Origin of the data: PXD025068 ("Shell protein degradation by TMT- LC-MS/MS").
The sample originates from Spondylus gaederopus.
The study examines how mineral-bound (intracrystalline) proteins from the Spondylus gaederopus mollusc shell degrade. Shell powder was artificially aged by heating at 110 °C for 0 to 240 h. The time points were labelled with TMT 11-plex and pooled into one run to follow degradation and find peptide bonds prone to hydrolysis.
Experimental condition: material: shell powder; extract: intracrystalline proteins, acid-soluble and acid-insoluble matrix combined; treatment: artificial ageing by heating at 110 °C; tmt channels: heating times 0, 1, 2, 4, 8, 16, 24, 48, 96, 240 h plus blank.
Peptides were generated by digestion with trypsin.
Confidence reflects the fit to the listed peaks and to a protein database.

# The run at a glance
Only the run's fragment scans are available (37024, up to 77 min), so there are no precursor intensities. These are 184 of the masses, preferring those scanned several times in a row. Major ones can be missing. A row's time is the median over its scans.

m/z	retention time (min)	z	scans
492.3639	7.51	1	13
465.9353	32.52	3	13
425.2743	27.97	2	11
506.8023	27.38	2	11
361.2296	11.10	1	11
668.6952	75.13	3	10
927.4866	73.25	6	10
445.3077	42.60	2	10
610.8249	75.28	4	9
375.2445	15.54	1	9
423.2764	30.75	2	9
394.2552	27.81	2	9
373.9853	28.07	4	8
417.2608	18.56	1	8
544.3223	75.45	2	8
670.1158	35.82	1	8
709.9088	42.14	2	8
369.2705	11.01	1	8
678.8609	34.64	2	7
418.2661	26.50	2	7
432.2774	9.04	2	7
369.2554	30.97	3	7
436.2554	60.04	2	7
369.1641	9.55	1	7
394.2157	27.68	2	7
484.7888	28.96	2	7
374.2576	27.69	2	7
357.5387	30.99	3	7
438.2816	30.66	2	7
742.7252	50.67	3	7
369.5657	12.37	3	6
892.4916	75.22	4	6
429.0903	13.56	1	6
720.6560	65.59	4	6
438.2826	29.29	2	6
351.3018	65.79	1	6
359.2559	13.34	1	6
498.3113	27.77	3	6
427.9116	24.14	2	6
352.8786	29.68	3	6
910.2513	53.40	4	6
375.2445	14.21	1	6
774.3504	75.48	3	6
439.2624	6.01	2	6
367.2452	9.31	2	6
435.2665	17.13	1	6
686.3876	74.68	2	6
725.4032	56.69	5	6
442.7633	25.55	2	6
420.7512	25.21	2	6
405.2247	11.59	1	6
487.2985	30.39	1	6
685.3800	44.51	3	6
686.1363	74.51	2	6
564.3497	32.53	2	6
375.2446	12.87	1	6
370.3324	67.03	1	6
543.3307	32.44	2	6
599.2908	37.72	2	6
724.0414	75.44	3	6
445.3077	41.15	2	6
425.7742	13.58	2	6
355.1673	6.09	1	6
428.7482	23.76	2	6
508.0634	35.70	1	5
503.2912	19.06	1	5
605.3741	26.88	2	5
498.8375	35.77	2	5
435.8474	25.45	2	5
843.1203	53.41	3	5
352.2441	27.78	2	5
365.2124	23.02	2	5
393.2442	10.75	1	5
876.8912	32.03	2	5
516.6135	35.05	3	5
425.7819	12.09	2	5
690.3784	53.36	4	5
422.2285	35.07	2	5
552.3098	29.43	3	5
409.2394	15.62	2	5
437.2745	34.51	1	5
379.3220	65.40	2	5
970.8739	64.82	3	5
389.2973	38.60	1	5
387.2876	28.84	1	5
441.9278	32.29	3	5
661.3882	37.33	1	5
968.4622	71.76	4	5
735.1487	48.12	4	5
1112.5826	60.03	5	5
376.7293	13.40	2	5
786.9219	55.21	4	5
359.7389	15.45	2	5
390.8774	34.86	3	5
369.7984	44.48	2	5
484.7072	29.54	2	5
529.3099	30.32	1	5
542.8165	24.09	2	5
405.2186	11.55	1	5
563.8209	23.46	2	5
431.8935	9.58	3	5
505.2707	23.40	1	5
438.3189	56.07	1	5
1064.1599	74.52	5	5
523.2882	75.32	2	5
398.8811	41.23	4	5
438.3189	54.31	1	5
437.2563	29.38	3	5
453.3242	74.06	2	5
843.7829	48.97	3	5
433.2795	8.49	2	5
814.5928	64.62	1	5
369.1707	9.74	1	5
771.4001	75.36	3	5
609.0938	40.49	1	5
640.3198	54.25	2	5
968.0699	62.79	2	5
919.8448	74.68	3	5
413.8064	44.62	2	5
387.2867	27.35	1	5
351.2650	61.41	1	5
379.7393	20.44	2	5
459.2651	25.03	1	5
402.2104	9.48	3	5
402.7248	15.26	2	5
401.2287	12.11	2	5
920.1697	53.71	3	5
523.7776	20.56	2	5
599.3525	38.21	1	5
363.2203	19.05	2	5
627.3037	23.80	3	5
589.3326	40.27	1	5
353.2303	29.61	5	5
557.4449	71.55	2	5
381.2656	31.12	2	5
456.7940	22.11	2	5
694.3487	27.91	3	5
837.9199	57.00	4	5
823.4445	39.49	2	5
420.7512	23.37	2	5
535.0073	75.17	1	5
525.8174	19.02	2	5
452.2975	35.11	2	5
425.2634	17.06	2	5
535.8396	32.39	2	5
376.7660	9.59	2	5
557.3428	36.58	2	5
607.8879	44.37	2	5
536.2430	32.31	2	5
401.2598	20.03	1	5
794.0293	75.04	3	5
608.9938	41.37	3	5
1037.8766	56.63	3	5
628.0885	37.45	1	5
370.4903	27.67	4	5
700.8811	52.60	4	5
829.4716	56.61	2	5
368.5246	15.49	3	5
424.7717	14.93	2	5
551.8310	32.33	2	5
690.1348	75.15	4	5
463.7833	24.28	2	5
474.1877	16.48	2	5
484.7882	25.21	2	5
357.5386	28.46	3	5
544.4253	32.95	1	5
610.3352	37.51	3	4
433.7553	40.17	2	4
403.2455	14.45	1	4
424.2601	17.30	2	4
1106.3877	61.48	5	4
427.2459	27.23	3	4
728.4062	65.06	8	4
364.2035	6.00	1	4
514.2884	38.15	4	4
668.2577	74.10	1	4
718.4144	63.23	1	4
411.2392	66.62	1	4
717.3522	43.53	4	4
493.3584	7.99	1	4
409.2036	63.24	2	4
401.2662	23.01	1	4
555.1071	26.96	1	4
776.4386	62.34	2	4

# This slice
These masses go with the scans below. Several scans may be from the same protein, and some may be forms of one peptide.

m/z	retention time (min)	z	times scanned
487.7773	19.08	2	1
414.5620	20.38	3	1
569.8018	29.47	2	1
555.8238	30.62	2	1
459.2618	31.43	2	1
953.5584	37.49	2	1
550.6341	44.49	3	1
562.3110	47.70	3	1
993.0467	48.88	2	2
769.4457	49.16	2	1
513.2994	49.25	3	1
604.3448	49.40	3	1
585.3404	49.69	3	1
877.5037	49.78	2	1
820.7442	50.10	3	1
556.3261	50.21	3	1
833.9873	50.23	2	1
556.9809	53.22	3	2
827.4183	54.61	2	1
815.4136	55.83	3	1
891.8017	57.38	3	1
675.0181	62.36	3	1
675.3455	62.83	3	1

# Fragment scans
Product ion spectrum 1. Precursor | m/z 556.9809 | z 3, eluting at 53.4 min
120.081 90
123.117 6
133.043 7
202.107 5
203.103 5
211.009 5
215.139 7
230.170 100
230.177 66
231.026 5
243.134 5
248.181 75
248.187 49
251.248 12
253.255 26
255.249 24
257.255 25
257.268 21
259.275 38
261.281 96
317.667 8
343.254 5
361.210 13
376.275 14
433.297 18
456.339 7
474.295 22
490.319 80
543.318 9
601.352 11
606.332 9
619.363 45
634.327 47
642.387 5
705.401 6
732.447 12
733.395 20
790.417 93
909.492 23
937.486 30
Sequence: (+229.16)-MIC(+57.02)VGFLEGGK(+229.16)
Reliability: 0.99
Peak identities: 376.275 -> y1+ | 433.297 -> y2+ | 490.319 -> y3+ | 619.363 -> y4+ | 732.447 -> y5+ | 361.210 -> b1+ | 474.295 -> b2+ | 634.327 -> b3+ | 733.395 -> b4+ | 790.417 -> b5+ | 937.486 -> b6+ | 601.352 -> y4-H2O+ | 606.332 -> a3+ | 705.401 -> a4+ | 909.492 -> a6+ | 215.139 -> internal LE-CO | 243.134 -> internal LE | 120.081 -> immonium F | 133.043 -> immonium C(cam) | 230.170 -> tag ion

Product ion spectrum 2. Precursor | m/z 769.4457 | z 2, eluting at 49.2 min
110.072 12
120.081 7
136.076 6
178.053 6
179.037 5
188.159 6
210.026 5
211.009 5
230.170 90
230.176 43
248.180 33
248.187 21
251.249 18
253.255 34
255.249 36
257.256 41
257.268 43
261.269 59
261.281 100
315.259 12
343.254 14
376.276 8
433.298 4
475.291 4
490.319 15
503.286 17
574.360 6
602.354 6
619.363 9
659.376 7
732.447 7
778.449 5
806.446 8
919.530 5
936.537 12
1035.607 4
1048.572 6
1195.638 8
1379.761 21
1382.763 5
Against scan 1, this peptide measures about 131.04 Da lighter. The peaks in common include that scan's y1+, y2+, y3+, y4+ and y5+. Shifted by that mass: scan 1's b2+ to 343.254 (b1+ here), b3+ to 503.286 (b2+ here), b4+ to 602.354 (b3+ here), b5+ to 659.376 (b4+ here), b6+ to 806.446 (b5+ here).
Sequence: (+229.16)-IC(+57.02)VGFLEGGK(+229.16)
Reliability: 0.99
Peak identities: 376.276 -> y1+ | 433.298 -> y2+ | 490.319 -> y3+ | 619.363 -> y4+ | 732.447 -> y5+ | 936.537 -> y7+ | 1035.607 -> y8+ | 1195.638 -> y9+ | 343.254 -> b1+ | 503.286 -> b2+ | 602.354 -> b3+ | 659.376 -> b4+ | 806.446 -> b5+ | 919.530 -> b6+ | 1048.572 -> b7+ | 315.259 -> a1+ | 475.291 -> a2+ | 574.360 -> a3+ | 778.449 -> a5+ | 120.081 -> immonium F | 230.170 -> tag ion

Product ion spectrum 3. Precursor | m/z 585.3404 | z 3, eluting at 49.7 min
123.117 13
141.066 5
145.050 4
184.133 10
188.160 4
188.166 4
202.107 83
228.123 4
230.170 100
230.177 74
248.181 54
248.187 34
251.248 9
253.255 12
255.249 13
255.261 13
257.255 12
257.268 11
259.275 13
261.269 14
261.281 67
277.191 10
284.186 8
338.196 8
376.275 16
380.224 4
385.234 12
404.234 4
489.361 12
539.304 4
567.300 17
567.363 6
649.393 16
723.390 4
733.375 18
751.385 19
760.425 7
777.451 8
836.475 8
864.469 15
Sequence: (+229.16)-SSYPSLLQC(+57.02)LK(+229.16)
Reliability: 0.99
Peak identities: 376.275 -> y1+ | 489.361 -> y2+ | 649.393 -> y3+ | 777.451 -> y4+ | 404.234 -> b2+ | 567.300 -> b3+ | 751.385 -> b5+ | 864.469 -> b6+ | 760.425 -> y4-NH3+ | 733.375 -> b5-H2O+ | 539.304 -> a3+ | 723.390 -> a5+ | 836.475 -> a6+ | 230.170 -> tag ion

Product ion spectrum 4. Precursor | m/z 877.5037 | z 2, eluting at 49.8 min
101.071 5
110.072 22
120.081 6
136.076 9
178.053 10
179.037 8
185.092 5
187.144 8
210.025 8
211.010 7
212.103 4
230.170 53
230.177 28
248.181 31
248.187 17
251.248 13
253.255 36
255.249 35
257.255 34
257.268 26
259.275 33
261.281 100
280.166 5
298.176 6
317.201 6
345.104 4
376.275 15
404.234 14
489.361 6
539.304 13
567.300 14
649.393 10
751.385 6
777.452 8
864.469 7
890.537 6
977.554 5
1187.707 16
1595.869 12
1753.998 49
Same neutral mass as scan 3, at another charge and at about the same time. Shared peaks include scan 3's b2+, b3+, b5+, b6+, y1+, y2+, y3+ and y4+.
Sequence: (+229.16)-SSYPSLLQC(+57.02)LK(+229.16)
Reliability: 0.99
Peak identities: 376.275 -> y1+ | 489.361 -> y2+ | 649.393 -> y3+ | 777.452 -> y4+ | 890.537 -> y5+ | 1187.707 -> y8+ | 317.201 -> b1+ | 404.234 -> b2+ | 567.300 -> b3+ | 751.385 -> b5+ | 864.469 -> b6+ | 977.554 -> b7+ | 539.304 -> a3+ | 1753.998 -> precursor+ | 101.071 -> immonium Q | 136.076 -> immonium Y | 230.170 -> tag ion

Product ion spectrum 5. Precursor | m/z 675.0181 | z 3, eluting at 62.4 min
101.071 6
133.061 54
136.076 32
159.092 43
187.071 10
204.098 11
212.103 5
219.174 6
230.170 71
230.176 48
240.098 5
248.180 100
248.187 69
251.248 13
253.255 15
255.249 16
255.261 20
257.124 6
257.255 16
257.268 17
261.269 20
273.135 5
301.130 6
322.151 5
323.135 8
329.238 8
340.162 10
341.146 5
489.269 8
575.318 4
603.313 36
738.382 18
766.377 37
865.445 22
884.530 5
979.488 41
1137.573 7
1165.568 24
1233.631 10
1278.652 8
Sequence: (+229.16)-VC(+57.02)NYVNWIQQTIAAN
Reliability: 0.99
Peak identities: 133.061 -> y1+ | 204.098 -> y2+ | 329.238 -> b1+ | 489.269 -> b2+ | 603.313 -> b3+ | 766.377 -> b4+ | 865.445 -> b5+ | 979.488 -> b6+ | 1165.568 -> b7+ | 1278.652 -> b8+ | 187.071 -> y2-NH3+ | 257.124 -> y3-H2O+ | 575.318 -> a3+ | 738.382 -> a4+ | 1137.573 -> a7+ | 101.071 -> immonium Q | 136.076 -> immonium Y | 159.092 -> immonium W | 230.170 -> tag ion

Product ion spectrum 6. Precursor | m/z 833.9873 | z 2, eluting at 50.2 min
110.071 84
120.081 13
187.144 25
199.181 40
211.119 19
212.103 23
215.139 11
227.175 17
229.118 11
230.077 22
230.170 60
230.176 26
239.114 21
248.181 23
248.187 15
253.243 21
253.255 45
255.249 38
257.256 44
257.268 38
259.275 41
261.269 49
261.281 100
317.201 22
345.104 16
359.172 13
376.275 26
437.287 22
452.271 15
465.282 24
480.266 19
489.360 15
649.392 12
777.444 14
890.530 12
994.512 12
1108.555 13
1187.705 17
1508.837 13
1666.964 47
Against scan 4, this peptide measures about 87.03 Da lighter. Shared peaks include that scan's b1+, y1+, y2+, y3+ and y8+. Moved by the same mass: that scan's b3+ to 480.266 (b2+ here), b6+ to 777.444 (b5+ here), b7+ to 890.530 (b6+ here).
Sequence: (+229.16)-SYPSLLQC(+57.02)LK(+229.16)
Reliability: 0.90
Peak identities: 376.275 -> y1+ | 489.360 -> y2+ | 649.392 -> y3+ | 1187.705 -> y8+ | 317.201 -> b1+ | 480.266 -> b2+ | 777.444 -> b5+ | 890.530 -> b6+ | 452.271 -> a2+ | 1666.964 -> precursor+ | 230.170 -> tag ion

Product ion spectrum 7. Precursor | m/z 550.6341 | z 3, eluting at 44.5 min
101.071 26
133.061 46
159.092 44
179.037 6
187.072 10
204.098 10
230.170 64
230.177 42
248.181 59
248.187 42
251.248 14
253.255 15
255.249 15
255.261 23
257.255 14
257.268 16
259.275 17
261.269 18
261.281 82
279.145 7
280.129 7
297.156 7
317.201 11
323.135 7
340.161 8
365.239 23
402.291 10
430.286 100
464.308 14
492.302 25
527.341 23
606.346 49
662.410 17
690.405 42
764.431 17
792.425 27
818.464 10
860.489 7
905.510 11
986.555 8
Against scan 5, the neutral mass is about 373.15 Da lighter. Shared peaks include scan 5's y1+ and y2+. Shifted by that mass: that scan's b5+ to 492.302 (b2+ here), b6+ to 606.346 (b3+ here), b7+ to 792.425 (b4+ here), b8+ to 905.510 (b5+ here).
Sequence: (+229.16)-YVNWIQQTIAAN
Reliability: 0.99
Peak identities: 133.061 -> y1+ | 204.098 -> y2+ | 492.302 -> b2+ | 606.346 -> b3+ | 792.425 -> b4+ | 905.510 -> b5+ | 187.072 -> y2-NH3+ | 365.239 -> a1+ | 464.308 -> a2+ | 764.431 -> a4+ | 101.071 -> immonium Q | 159.092 -> immonium W | 230.170 -> tag ion

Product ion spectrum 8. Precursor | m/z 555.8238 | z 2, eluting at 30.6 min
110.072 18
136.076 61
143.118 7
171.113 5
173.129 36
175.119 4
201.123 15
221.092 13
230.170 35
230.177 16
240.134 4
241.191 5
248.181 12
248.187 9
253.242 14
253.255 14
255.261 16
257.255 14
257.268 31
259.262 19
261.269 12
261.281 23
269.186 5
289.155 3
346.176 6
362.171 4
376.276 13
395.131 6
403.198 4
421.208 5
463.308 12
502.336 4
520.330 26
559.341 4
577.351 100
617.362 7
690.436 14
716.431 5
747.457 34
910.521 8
Sequence: SLYGLGGSK(+229.16)
Reliability: 0.99
Peak identities: 376.276 -> y1+ | 463.308 -> y2+ | 520.330 -> y3+ | 577.351 -> y4+ | 690.436 -> y5+ | 747.457 -> y6+ | 910.521 -> y7+ | 201.123 -> b2+ | 421.208 -> b4+ | 559.341 -> y4-H2O+ | 346.176 -> b3-H2O+ | 403.198 -> b4-H2O+ | 173.129 -> a2+ | 143.118 -> internal GL-CO | 171.113 -> internal GL | 221.092 -> internal YG | 136.076 -> immonium Y | 230.170 -> tag ion

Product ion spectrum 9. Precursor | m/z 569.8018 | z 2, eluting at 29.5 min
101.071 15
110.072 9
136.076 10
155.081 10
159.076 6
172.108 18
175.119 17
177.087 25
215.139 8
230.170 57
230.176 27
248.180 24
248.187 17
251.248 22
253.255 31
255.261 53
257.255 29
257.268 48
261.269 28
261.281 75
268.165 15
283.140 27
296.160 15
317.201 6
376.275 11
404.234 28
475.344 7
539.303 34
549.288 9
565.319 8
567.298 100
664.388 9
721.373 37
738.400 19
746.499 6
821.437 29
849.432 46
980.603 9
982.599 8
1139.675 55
Sequence: (+229.16)-SSYPGQITG
Reliability: 0.99
Peak identities: 177.087 -> y2+ | 317.201 -> b1+ | 404.234 -> b2+ | 567.298 -> b3+ | 721.373 -> b5+ | 849.432 -> b6+ | 159.076 -> y2-H2O+ | 549.288 -> b3-H2O+ | 539.303 -> a3+ | 821.437 -> a6+ | 283.140 -> internal PGQ | 101.071 -> immonium Q | 136.076 -> immonium Y | 230.170 -> tag ion

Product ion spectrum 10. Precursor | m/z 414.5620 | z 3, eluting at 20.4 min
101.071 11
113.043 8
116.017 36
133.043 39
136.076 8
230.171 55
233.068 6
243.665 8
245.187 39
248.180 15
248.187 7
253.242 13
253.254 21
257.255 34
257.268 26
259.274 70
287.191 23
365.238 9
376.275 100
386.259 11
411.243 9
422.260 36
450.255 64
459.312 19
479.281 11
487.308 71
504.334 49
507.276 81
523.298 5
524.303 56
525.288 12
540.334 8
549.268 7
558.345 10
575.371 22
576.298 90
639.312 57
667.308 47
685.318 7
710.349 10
Sequence: (+229.16)-GYGC(+57.02)AQK(+229.16)
Reliability: 0.99
Peak identities: 376.275 -> y1+ | 504.334 -> y2+ | 575.371 -> y3+ | 287.191 -> b1+ | 450.255 -> b2+ | 507.276 -> b3+ | 667.308 -> b4+ | 487.308 -> y2-NH3+ | 558.345 -> y3-NH3+ | 422.260 -> a2+ | 479.281 -> a3+ | 639.312 -> a4+ | 101.071 -> immonium Q | 133.043 -> immonium C(cam) | 136.076 -> immonium Y | 230.171 -> tag ion

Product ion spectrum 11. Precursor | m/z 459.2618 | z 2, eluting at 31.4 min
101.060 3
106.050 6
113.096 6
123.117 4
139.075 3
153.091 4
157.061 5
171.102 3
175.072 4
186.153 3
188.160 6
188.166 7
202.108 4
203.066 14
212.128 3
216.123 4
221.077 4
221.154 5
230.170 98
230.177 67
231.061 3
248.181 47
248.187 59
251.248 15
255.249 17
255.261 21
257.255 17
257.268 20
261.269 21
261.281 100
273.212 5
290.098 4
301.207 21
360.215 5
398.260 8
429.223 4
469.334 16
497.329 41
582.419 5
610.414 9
Sequence: (+229.16)-APVLSDS
Reliability: 0.98
Peak identities: 106.050 -> y1+ | 221.077 -> y2+ | 301.207 -> b1+ | 398.260 -> b2+ | 497.329 -> b3+ | 610.414 -> b4+ | 203.066 -> y2-H2O+ | 290.098 -> y3-H2O+ | 273.212 -> a1+ | 469.334 -> a3+ | 582.419 -> a4+ | 230.170 -> tag ion

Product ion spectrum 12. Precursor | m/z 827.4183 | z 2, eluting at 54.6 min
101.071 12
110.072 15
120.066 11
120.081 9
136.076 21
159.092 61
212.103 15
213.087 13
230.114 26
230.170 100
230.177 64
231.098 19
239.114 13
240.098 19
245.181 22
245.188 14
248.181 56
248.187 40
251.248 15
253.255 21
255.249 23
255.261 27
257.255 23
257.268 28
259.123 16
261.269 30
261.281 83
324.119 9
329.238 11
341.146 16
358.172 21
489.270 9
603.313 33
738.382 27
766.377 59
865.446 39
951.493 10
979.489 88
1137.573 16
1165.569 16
Relative to scan 5, the neutral mass is about 369.21 Da lighter. Shared peaks include that scan's b1+, b2+, b3+, b4+, b5+, b6+ and b7+.
Sequence: (+229.16)-VC(+57.02)NYVNWIQQT
Reliability: 0.99
Peak identities: 120.066 -> y1+ | 329.238 -> b1+ | 489.270 -> b2+ | 603.313 -> b3+ | 766.377 -> b4+ | 865.446 -> b5+ | 979.489 -> b6+ | 1165.569 -> b7+ | 230.114 -> y2-H2O+ | 231.098 -> y2-NH3+ | 358.172 -> y3-H2O+ | 738.382 -> a4+ | 951.493 -> a6+ | 1137.573 -> a7+ | 101.071 -> immonium Q | 136.076 -> immonium Y | 159.092 -> immonium W | 230.170 -> tag ion

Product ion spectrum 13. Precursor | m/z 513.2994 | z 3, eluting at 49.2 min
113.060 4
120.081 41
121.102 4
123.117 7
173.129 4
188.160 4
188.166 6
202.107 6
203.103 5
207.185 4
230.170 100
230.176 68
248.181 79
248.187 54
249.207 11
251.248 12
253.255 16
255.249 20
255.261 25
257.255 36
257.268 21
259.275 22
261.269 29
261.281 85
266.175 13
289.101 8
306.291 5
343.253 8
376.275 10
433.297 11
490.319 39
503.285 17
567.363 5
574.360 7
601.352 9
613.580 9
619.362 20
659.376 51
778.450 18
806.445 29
Same neutral mass as scan 2, at another charge and at about the same time. Shared peaks include scan 2's b1+, b2+, b4+, b5+, y1+, y2+, y3+ and y4+.
Sequence: (+229.16)-IC(+57.02)VGFLEGGK(+229.16)
Reliability: 0.99
Peak identities: 376.275 -> y1+ | 433.297 -> y2+ | 490.319 -> y3+ | 619.362 -> y4+ | 343.253 -> b1+ | 503.285 -> b2+ | 659.376 -> b4+ | 806.445 -> b5+ | 601.352 -> y4-H2O+ | 574.360 -> a3+ | 778.450 -> a5+ | 120.081 -> immonium F | 230.170 -> tag ion

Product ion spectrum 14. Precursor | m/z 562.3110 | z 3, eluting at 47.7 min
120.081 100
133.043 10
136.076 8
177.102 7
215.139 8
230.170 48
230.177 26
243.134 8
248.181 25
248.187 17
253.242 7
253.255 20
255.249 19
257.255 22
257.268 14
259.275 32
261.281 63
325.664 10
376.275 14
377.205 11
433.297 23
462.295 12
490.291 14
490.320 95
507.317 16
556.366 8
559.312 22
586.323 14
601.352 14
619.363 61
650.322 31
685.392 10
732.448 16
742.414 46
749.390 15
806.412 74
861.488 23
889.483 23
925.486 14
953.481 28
Relative to scan 1, the neutral mass is about 15.99 Da heavier. The peaks in common include scan 1's y1+, y2+, y3+, y4+ and y5+. Shifted by that mass: scan 1's b1+ to 377.205, b2+ to 490.291, b3+ to 650.322, b4+ to 749.390, b5+ to 806.412.
Sequence: (+229.16)-M(+15.99)IC(+57.02)VGFLEGGK(+229.16)
Reliability: 0.99
Peak identities: 376.275 -> y1+ | 433.297 -> y2+ | 490.320 -> y3+ | 619.363 -> y4+ | 732.448 -> y5+ | 377.205 -> b1+ | 490.291 -> b2+ | 650.322 -> b3+ | 749.390 -> b4+ | 806.412 -> b5+ | 953.481 -> b6+ | 601.352 -> y4-H2O+ | 586.323 -> b3-CH4SO+ | 685.392 -> b4-CH4SO+ | 742.414 -> b5-CH4SO+ | 889.483 -> b6-CH4SO+ | 462.295 -> a2+ | 925.486 -> a6+ | 215.139 -> internal LE-CO | 243.134 -> internal LE | 120.081 -> immonium F | 133.043 -> immonium C(cam) | 230.170 -> tag ion

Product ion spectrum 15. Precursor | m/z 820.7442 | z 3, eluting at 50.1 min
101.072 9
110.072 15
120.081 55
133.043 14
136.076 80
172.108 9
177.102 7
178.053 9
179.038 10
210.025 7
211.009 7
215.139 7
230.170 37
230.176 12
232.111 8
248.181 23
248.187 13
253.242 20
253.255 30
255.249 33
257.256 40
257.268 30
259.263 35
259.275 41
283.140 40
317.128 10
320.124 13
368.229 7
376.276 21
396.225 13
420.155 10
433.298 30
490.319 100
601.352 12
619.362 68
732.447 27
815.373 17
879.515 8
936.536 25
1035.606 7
Relative to scan 14, this peptide measures about 775.30 Da heavier. The peaks in common include that scan's y1+, y2+, y3+, y4+ and y5+.
Sequence: SSYPGQITGNM(+15.99)IC(+57.02)VGFLEGGK(+229.16)
Reliability: 0.80
Could also be: SSYP(+15.99)GQITGNMIC(+57.02)VGFLEGGK(+229.16) (0.10)
Localization is not certain.
Peak identities, assuming the first: 376.276 -> y1+ | 433.298 -> y2+ | 490.319 -> y3+ | 619.362 -> y4+ | 732.447 -> y5+ | 879.515 -> y6+ | 936.536 -> y7+ | 1035.606 -> y8+ | 601.352 -> y4-H2O+ | 320.124 -> b3-H2O+ | 215.139 -> internal IT | 283.140 -> internal PGQ | 317.128 -> internal C(+57.02)VG | 396.225 -> internal PGQI | 420.155 -> internal TGNM(+15.99) | 101.072 -> immonium Q | 120.081 -> immonium F | 133.043 -> immonium C(cam) | 136.076 -> immonium Y | 230.170 -> tag ion

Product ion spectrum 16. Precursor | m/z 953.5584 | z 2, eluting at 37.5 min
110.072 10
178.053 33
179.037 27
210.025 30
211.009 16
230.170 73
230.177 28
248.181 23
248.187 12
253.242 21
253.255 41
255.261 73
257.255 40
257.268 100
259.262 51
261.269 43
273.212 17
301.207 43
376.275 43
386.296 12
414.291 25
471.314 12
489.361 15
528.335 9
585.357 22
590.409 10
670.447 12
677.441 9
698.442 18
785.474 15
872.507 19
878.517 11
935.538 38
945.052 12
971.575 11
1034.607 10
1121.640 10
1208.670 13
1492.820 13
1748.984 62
Sequence: (+229.16)-AIGGGLSSVGGGSSTIK(+229.16)
Reliability: 0.99
Peak identities: 376.275 -> y1+ | 489.361 -> y2+ | 590.409 -> y3+ | 677.441 -> y4+ | 878.517 -> y7+ | 935.538 -> y8+ | 1034.607 -> y9+ | 1121.640 -> y10+ | 1208.670 -> y11+ | 1492.820 -> y15+ | 301.207 -> b1+ | 414.291 -> b2+ | 471.314 -> b3+ | 528.335 -> b4+ | 585.357 -> b5+ | 698.442 -> b6+ | 785.474 -> b7+ | 872.507 -> b8+ | 971.575 -> b9+ | 273.212 -> a1+ | 386.296 -> a2+ | 670.447 -> a6+ | 230.170 -> tag ion

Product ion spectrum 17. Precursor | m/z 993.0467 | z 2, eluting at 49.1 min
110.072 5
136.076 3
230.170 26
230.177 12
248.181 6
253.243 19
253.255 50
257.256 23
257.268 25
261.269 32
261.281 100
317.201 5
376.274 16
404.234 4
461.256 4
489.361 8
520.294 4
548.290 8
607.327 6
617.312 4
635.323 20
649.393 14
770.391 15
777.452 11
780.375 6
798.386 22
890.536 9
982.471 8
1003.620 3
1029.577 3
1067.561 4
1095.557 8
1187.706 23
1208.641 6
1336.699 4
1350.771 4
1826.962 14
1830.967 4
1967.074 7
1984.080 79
Against scan 3, this peptide measures about 231.08 Da heavier. The peaks in common include scan 3's b2+, y1+, y2+, y3+ and y4+. Shifted by that mass: that scan's b3+ to 798.386 (b6+ here), b5+ to 982.471 (b8+ here), b6+ to 1095.557 (b9+ here).
Sequence: (+229.16)-SSGSSYPSLLQC(+57.02)LK(+229.16)
Reliability: 0.99
Peak identities: 376.274 -> y1+ | 489.361 -> y2+ | 649.393 -> y3+ | 777.452 -> y4+ | 890.536 -> y5+ | 1003.620 -> y6+ | 1187.706 -> y8+ | 1350.771 -> y9+ | 317.201 -> b1+ | 404.234 -> b2+ | 461.256 -> b3+ | 548.290 -> b4+ | 635.323 -> b5+ | 798.386 -> b6+ | 982.471 -> b8+ | 1095.557 -> b9+ | 1208.641 -> b10+ | 1336.699 -> b11+ | 617.312 -> b5-H2O+ | 780.375 -> b6-H2O+ | 520.294 -> a4+ | 607.327 -> a5+ | 770.391 -> a6+ | 1067.561 -> a9+ | 136.076 -> immonium Y | 230.170 -> tag ion

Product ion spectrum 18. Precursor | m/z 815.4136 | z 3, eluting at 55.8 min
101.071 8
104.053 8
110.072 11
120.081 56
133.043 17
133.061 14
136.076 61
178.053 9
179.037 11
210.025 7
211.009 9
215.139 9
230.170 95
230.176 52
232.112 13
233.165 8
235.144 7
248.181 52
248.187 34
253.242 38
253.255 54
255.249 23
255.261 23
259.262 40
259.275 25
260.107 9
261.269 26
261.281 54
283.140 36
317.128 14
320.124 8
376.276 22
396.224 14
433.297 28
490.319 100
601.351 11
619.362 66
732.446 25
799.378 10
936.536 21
Compared with scan 1, this peptide measures about 775.30 Da heavier. Shared peaks include scan 1's y1+, y2+, y3+, y4+ and y5+.
Sequence: SSYPGQITGNMIC(+57.02)VGFLEGGK(+229.16)
Reliability: 0.90
Peak identities: 376.276 -> y1+ | 433.297 -> y2+ | 490.319 -> y3+ | 619.362 -> y4+ | 732.446 -> y5+ | 936.536 -> y7+ | 601.351 -> y4-H2O+ | 320.124 -> b3-H2O+ | 283.140 -> internal PGQ | 317.128 -> internal C(+57.02)VG | 396.224 -> internal PGQI | 101.071 -> immonium Q | 104.053 -> immonium M | 120.081 -> immonium F | 133.043 -> immonium C(cam) | 136.076 -> immonium Y | 230.170 -> tag ion

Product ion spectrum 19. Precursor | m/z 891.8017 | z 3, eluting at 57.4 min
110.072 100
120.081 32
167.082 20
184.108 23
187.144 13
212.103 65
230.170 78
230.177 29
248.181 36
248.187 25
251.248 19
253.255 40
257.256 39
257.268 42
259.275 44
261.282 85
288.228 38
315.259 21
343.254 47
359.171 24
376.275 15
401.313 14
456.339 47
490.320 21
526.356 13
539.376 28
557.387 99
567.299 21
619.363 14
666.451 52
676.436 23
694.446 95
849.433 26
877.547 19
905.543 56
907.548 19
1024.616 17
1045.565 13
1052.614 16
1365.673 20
Compared with scan 18, the neutral mass is about 229.16 Da heavier. The peaks in common include that scan's y1+, y3+ and y4+.
Sequence: (+229.16)-SSYPGQITGNMIC(+57.02)VGFLEGGK(+229.16)
Reliability: 0.90
Peak identities: 376.275 -> y1+ | 490.320 -> y3+ | 619.363 -> y4+ | 567.299 -> b3+ | 849.433 -> b6+ | 1365.673 -> b11+ | 120.081 -> immonium F | 230.170 -> tag ion

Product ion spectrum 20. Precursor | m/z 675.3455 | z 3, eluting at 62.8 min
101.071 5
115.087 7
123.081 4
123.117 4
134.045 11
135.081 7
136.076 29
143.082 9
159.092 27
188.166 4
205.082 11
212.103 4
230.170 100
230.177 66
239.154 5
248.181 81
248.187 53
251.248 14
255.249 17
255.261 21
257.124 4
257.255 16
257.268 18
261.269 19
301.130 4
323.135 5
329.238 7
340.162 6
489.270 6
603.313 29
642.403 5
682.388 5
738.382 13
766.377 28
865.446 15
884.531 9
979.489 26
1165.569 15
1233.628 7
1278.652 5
Against scan 5, the neutral mass is about 0.98 Da heavier. Shared peaks include scan 5's b1+, b2+, b3+, b4+, b5+, b6+, b7+ and b8+. Moved by the same mass: that scan's y1+ to 134.045, y2+ to 205.082.
Sequence: (+229.16)-VC(+57.02)NYVNWIQQTIAAN(+0.98)
Reliability: 0.98
Peak identities: 134.045 -> y1+ | 205.082 -> y2+ | 329.238 -> b1+ | 489.270 -> b2+ | 603.313 -> b3+ | 766.377 -> b4+ | 865.446 -> b5+ | 979.489 -> b6+ | 1165.569 -> b7+ | 1278.652 -> b8+ | 738.382 -> a4+ | 101.071 -> immonium Q | 136.076 -> immonium Y | 159.092 -> immonium W | 230.170 -> tag ion

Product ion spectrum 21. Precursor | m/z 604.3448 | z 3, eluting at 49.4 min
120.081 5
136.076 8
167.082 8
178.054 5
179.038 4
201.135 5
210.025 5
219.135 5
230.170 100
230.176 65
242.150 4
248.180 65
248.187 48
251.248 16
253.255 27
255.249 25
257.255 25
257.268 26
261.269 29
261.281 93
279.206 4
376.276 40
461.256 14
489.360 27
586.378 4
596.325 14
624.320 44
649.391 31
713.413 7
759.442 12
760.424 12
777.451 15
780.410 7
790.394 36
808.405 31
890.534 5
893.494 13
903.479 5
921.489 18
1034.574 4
Against scan 3, this peptide measures about 57.01 Da heavier. The peaks in common include that scan's y1+, y2+, y3+ and y4+. Shifted by that mass: that scan's b2+ to 461.256 (b3+ here), b3+ to 624.320 (b4+ here), b5+ to 808.405 (b6+ here), b6+ to 921.489 (b7+ here).
Sequence: (+229.16)-GSSYPSLLQC(+57.02)LK(+229.16)
Reliability: 0.99
Peak identities: 376.276 -> y1+ | 489.360 -> y2+ | 649.391 -> y3+ | 777.451 -> y4+ | 890.534 -> y5+ | 461.256 -> b3+ | 624.320 -> b4+ | 808.405 -> b6+ | 921.489 -> b7+ | 1034.574 -> b8+ | 759.442 -> y4-H2O+ | 760.424 -> y4-NH3+ | 790.394 -> b6-H2O+ | 903.479 -> b7-H2O+ | 596.325 -> a4+ | 780.410 -> a6+ | 893.494 -> a7+ | 136.076 -> immonium Y | 230.170 -> tag ion

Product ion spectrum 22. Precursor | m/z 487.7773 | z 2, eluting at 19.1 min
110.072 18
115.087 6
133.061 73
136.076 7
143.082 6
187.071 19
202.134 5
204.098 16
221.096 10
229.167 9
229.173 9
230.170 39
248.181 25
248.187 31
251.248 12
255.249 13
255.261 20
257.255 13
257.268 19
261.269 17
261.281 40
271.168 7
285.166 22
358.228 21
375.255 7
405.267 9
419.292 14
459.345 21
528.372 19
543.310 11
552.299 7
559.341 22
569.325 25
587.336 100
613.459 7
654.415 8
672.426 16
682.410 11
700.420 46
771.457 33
Sequence: (+229.16)-QQTIAAN
Reliability: 0.98
Peak identities: 133.061 -> y1+ | 204.098 -> y2+ | 358.228 -> b1+ | 587.336 -> b3+ | 700.420 -> b4+ | 771.457 -> b5+ | 187.071 -> y2-NH3+ | 569.325 -> b3-H2O+ | 682.410 -> b4-H2O+ | 559.341 -> a3+ | 672.426 -> a4+ | 115.087 -> internal AA-CO | 143.082 -> internal AA | 230.170 -> tag ion

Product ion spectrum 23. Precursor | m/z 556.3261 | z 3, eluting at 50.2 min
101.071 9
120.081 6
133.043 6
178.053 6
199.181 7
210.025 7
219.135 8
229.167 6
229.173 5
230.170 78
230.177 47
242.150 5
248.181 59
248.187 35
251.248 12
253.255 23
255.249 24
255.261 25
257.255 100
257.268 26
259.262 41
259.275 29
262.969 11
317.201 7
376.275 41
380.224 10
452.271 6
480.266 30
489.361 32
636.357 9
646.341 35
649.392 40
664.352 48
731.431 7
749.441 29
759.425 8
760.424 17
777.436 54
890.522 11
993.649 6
Same neutral mass as scan 6, at another charge and at about the same time. Recurring here: that scan's b1+, b2+, b5+, b6+, y1+, y2+ and y3+.
Sequence: (+229.16)-SYPSLLQC(+57.02)LK(+229.16)
Reliability: 0.99
Peak identities: 376.275 -> y1+ | 489.361 -> y2+ | 649.392 -> y3+ | 317.201 -> b1+ | 480.266 -> b2+ | 664.352 -> b4+ | 777.436 -> b5+ | 890.522 -> b6+ | 760.424 -> y4-NH3+ | 646.341 -> b4-H2O+ | 759.425 -> b5-H2O+ | 452.271 -> a2+ | 636.357 -> a4+ | 749.441 -> a5+ | 101.071 -> immonium Q | 133.043 -> immonium C(cam) | 230.170 -> tag ion

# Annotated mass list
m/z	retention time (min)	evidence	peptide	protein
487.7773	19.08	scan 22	(+229.16)-QQTIAAN	Trypsin (P00761) of Sus scrofa, a contaminant
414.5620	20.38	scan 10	(+229.16)-GYGC(+57.02)AQK(+229.16)	Trypsin (P00761) of Sus scrofa, a contaminant
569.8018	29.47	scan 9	(+229.16)-SSYPGQITG	Trypsin (P00761) of Sus scrofa, a contaminant
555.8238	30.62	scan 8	SLYGLGGSK(+229.16)	KRT6A of Homo sapiens (or a close relative), a contaminant
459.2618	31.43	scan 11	(+229.16)-APVLSDS	Trypsin (P00761) of Sus scrofa, a contaminant
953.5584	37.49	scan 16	(+229.16)-AIGGGLSSVGGGSSTIK(+229.16)	KRT6A of Homo sapiens (or a close relative), a contaminant
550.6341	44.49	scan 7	(+229.16)-YVNWIQQTIAAN	Trypsin (P00761) of Sus scrofa, a contaminant
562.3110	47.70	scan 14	(+229.16)-M(+15.99)IC(+57.02)VGFLEGGK(+229.16)	Trypsin (P00761) of Sus scrofa, a contaminant
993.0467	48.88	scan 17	(+229.16)-SSGSSYPSLLQC(+57.02)LK(+229.16)	Trypsin (P00761) of Sus scrofa, a contaminant
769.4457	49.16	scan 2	(+229.16)-IC(+57.02)VGFLEGGK(+229.16)	Trypsin (P00761) of Sus scrofa, a contaminant
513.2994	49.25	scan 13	(+229.16)-IC(+57.02)VGFLEGGK(+229.16)	Trypsin (P00761) of Sus scrofa, a contaminant
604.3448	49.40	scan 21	(+229.16)-GSSYPSLLQC(+57.02)LK(+229.16)	Trypsin (P00761) of Sus scrofa, a contaminant
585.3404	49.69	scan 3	(+229.16)-SSYPSLLQC(+57.02)LK(+229.16)	Trypsin (P00761) of Sus scrofa, a contaminant
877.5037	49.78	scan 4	(+229.16)-SSYPSLLQC(+57.02)LK(+229.16)	Trypsin (P00761) of Sus scrofa, a contaminant
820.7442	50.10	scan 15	SSYPGQITGNM(+15.99)IC(+57.02)VGFLEGGK(+229.16) (site uncertain)	Trypsin (P00761) of Sus scrofa, a contaminant
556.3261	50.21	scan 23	(+229.16)-SYPSLLQC(+57.02)LK(+229.16)	Trypsin (P00761) of Sus scrofa, a contaminant
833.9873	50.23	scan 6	(+229.16)-SYPSLLQC(+57.02)LK(+229.16)	Trypsin (P00761) of Sus scrofa, a contaminant
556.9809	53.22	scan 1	(+229.16)-MIC(+57.02)VGFLEGGK(+229.16)	Trypsin (P00761) of Sus scrofa, a contaminant
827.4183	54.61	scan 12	(+229.16)-VC(+57.02)NYVNWIQQT	Trypsin (P00761) of Sus scrofa, a contaminant
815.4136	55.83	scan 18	SSYPGQITGNMIC(+57.02)VGFLEGGK(+229.16)	Trypsin (P00761) of Sus scrofa, a contaminant
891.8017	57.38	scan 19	(+229.16)-SSYPGQITGNMIC(+57.02)VGFLEGGK(+229.16)	Trypsin (P00761) of Sus scrofa, a contaminant
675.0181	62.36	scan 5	(+229.16)-VC(+57.02)NYVNWIQQTIAAN	Trypsin (P00761) of Sus scrofa, a contaminant
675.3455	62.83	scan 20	(+229.16)-VC(+57.02)NYVNWIQQTIAAN(+0.98)	Trypsin (P00761) of Sus scrofa, a contaminant

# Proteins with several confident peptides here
- Scans 1, 2, 3, 4, 5, 6, 7, 9, 10, 11, 12, 13, 14, 15, 17, 18, 19, 20, 21, 22 and 23: 14 peptides of Trypsin (P00761, Sus scrofa), a common contaminant. These scans cover residues 134-154, 158-178, 202-208 and 217-231 of its 231 residues.
- Scans 8 and 16: 2 peptides of Keratin, type II cytoskeletal 6A (KRT6A, P02538, Homo sapiens), a common contaminant. These scans cover residues 60-68 and 534-550 of its 564 residues.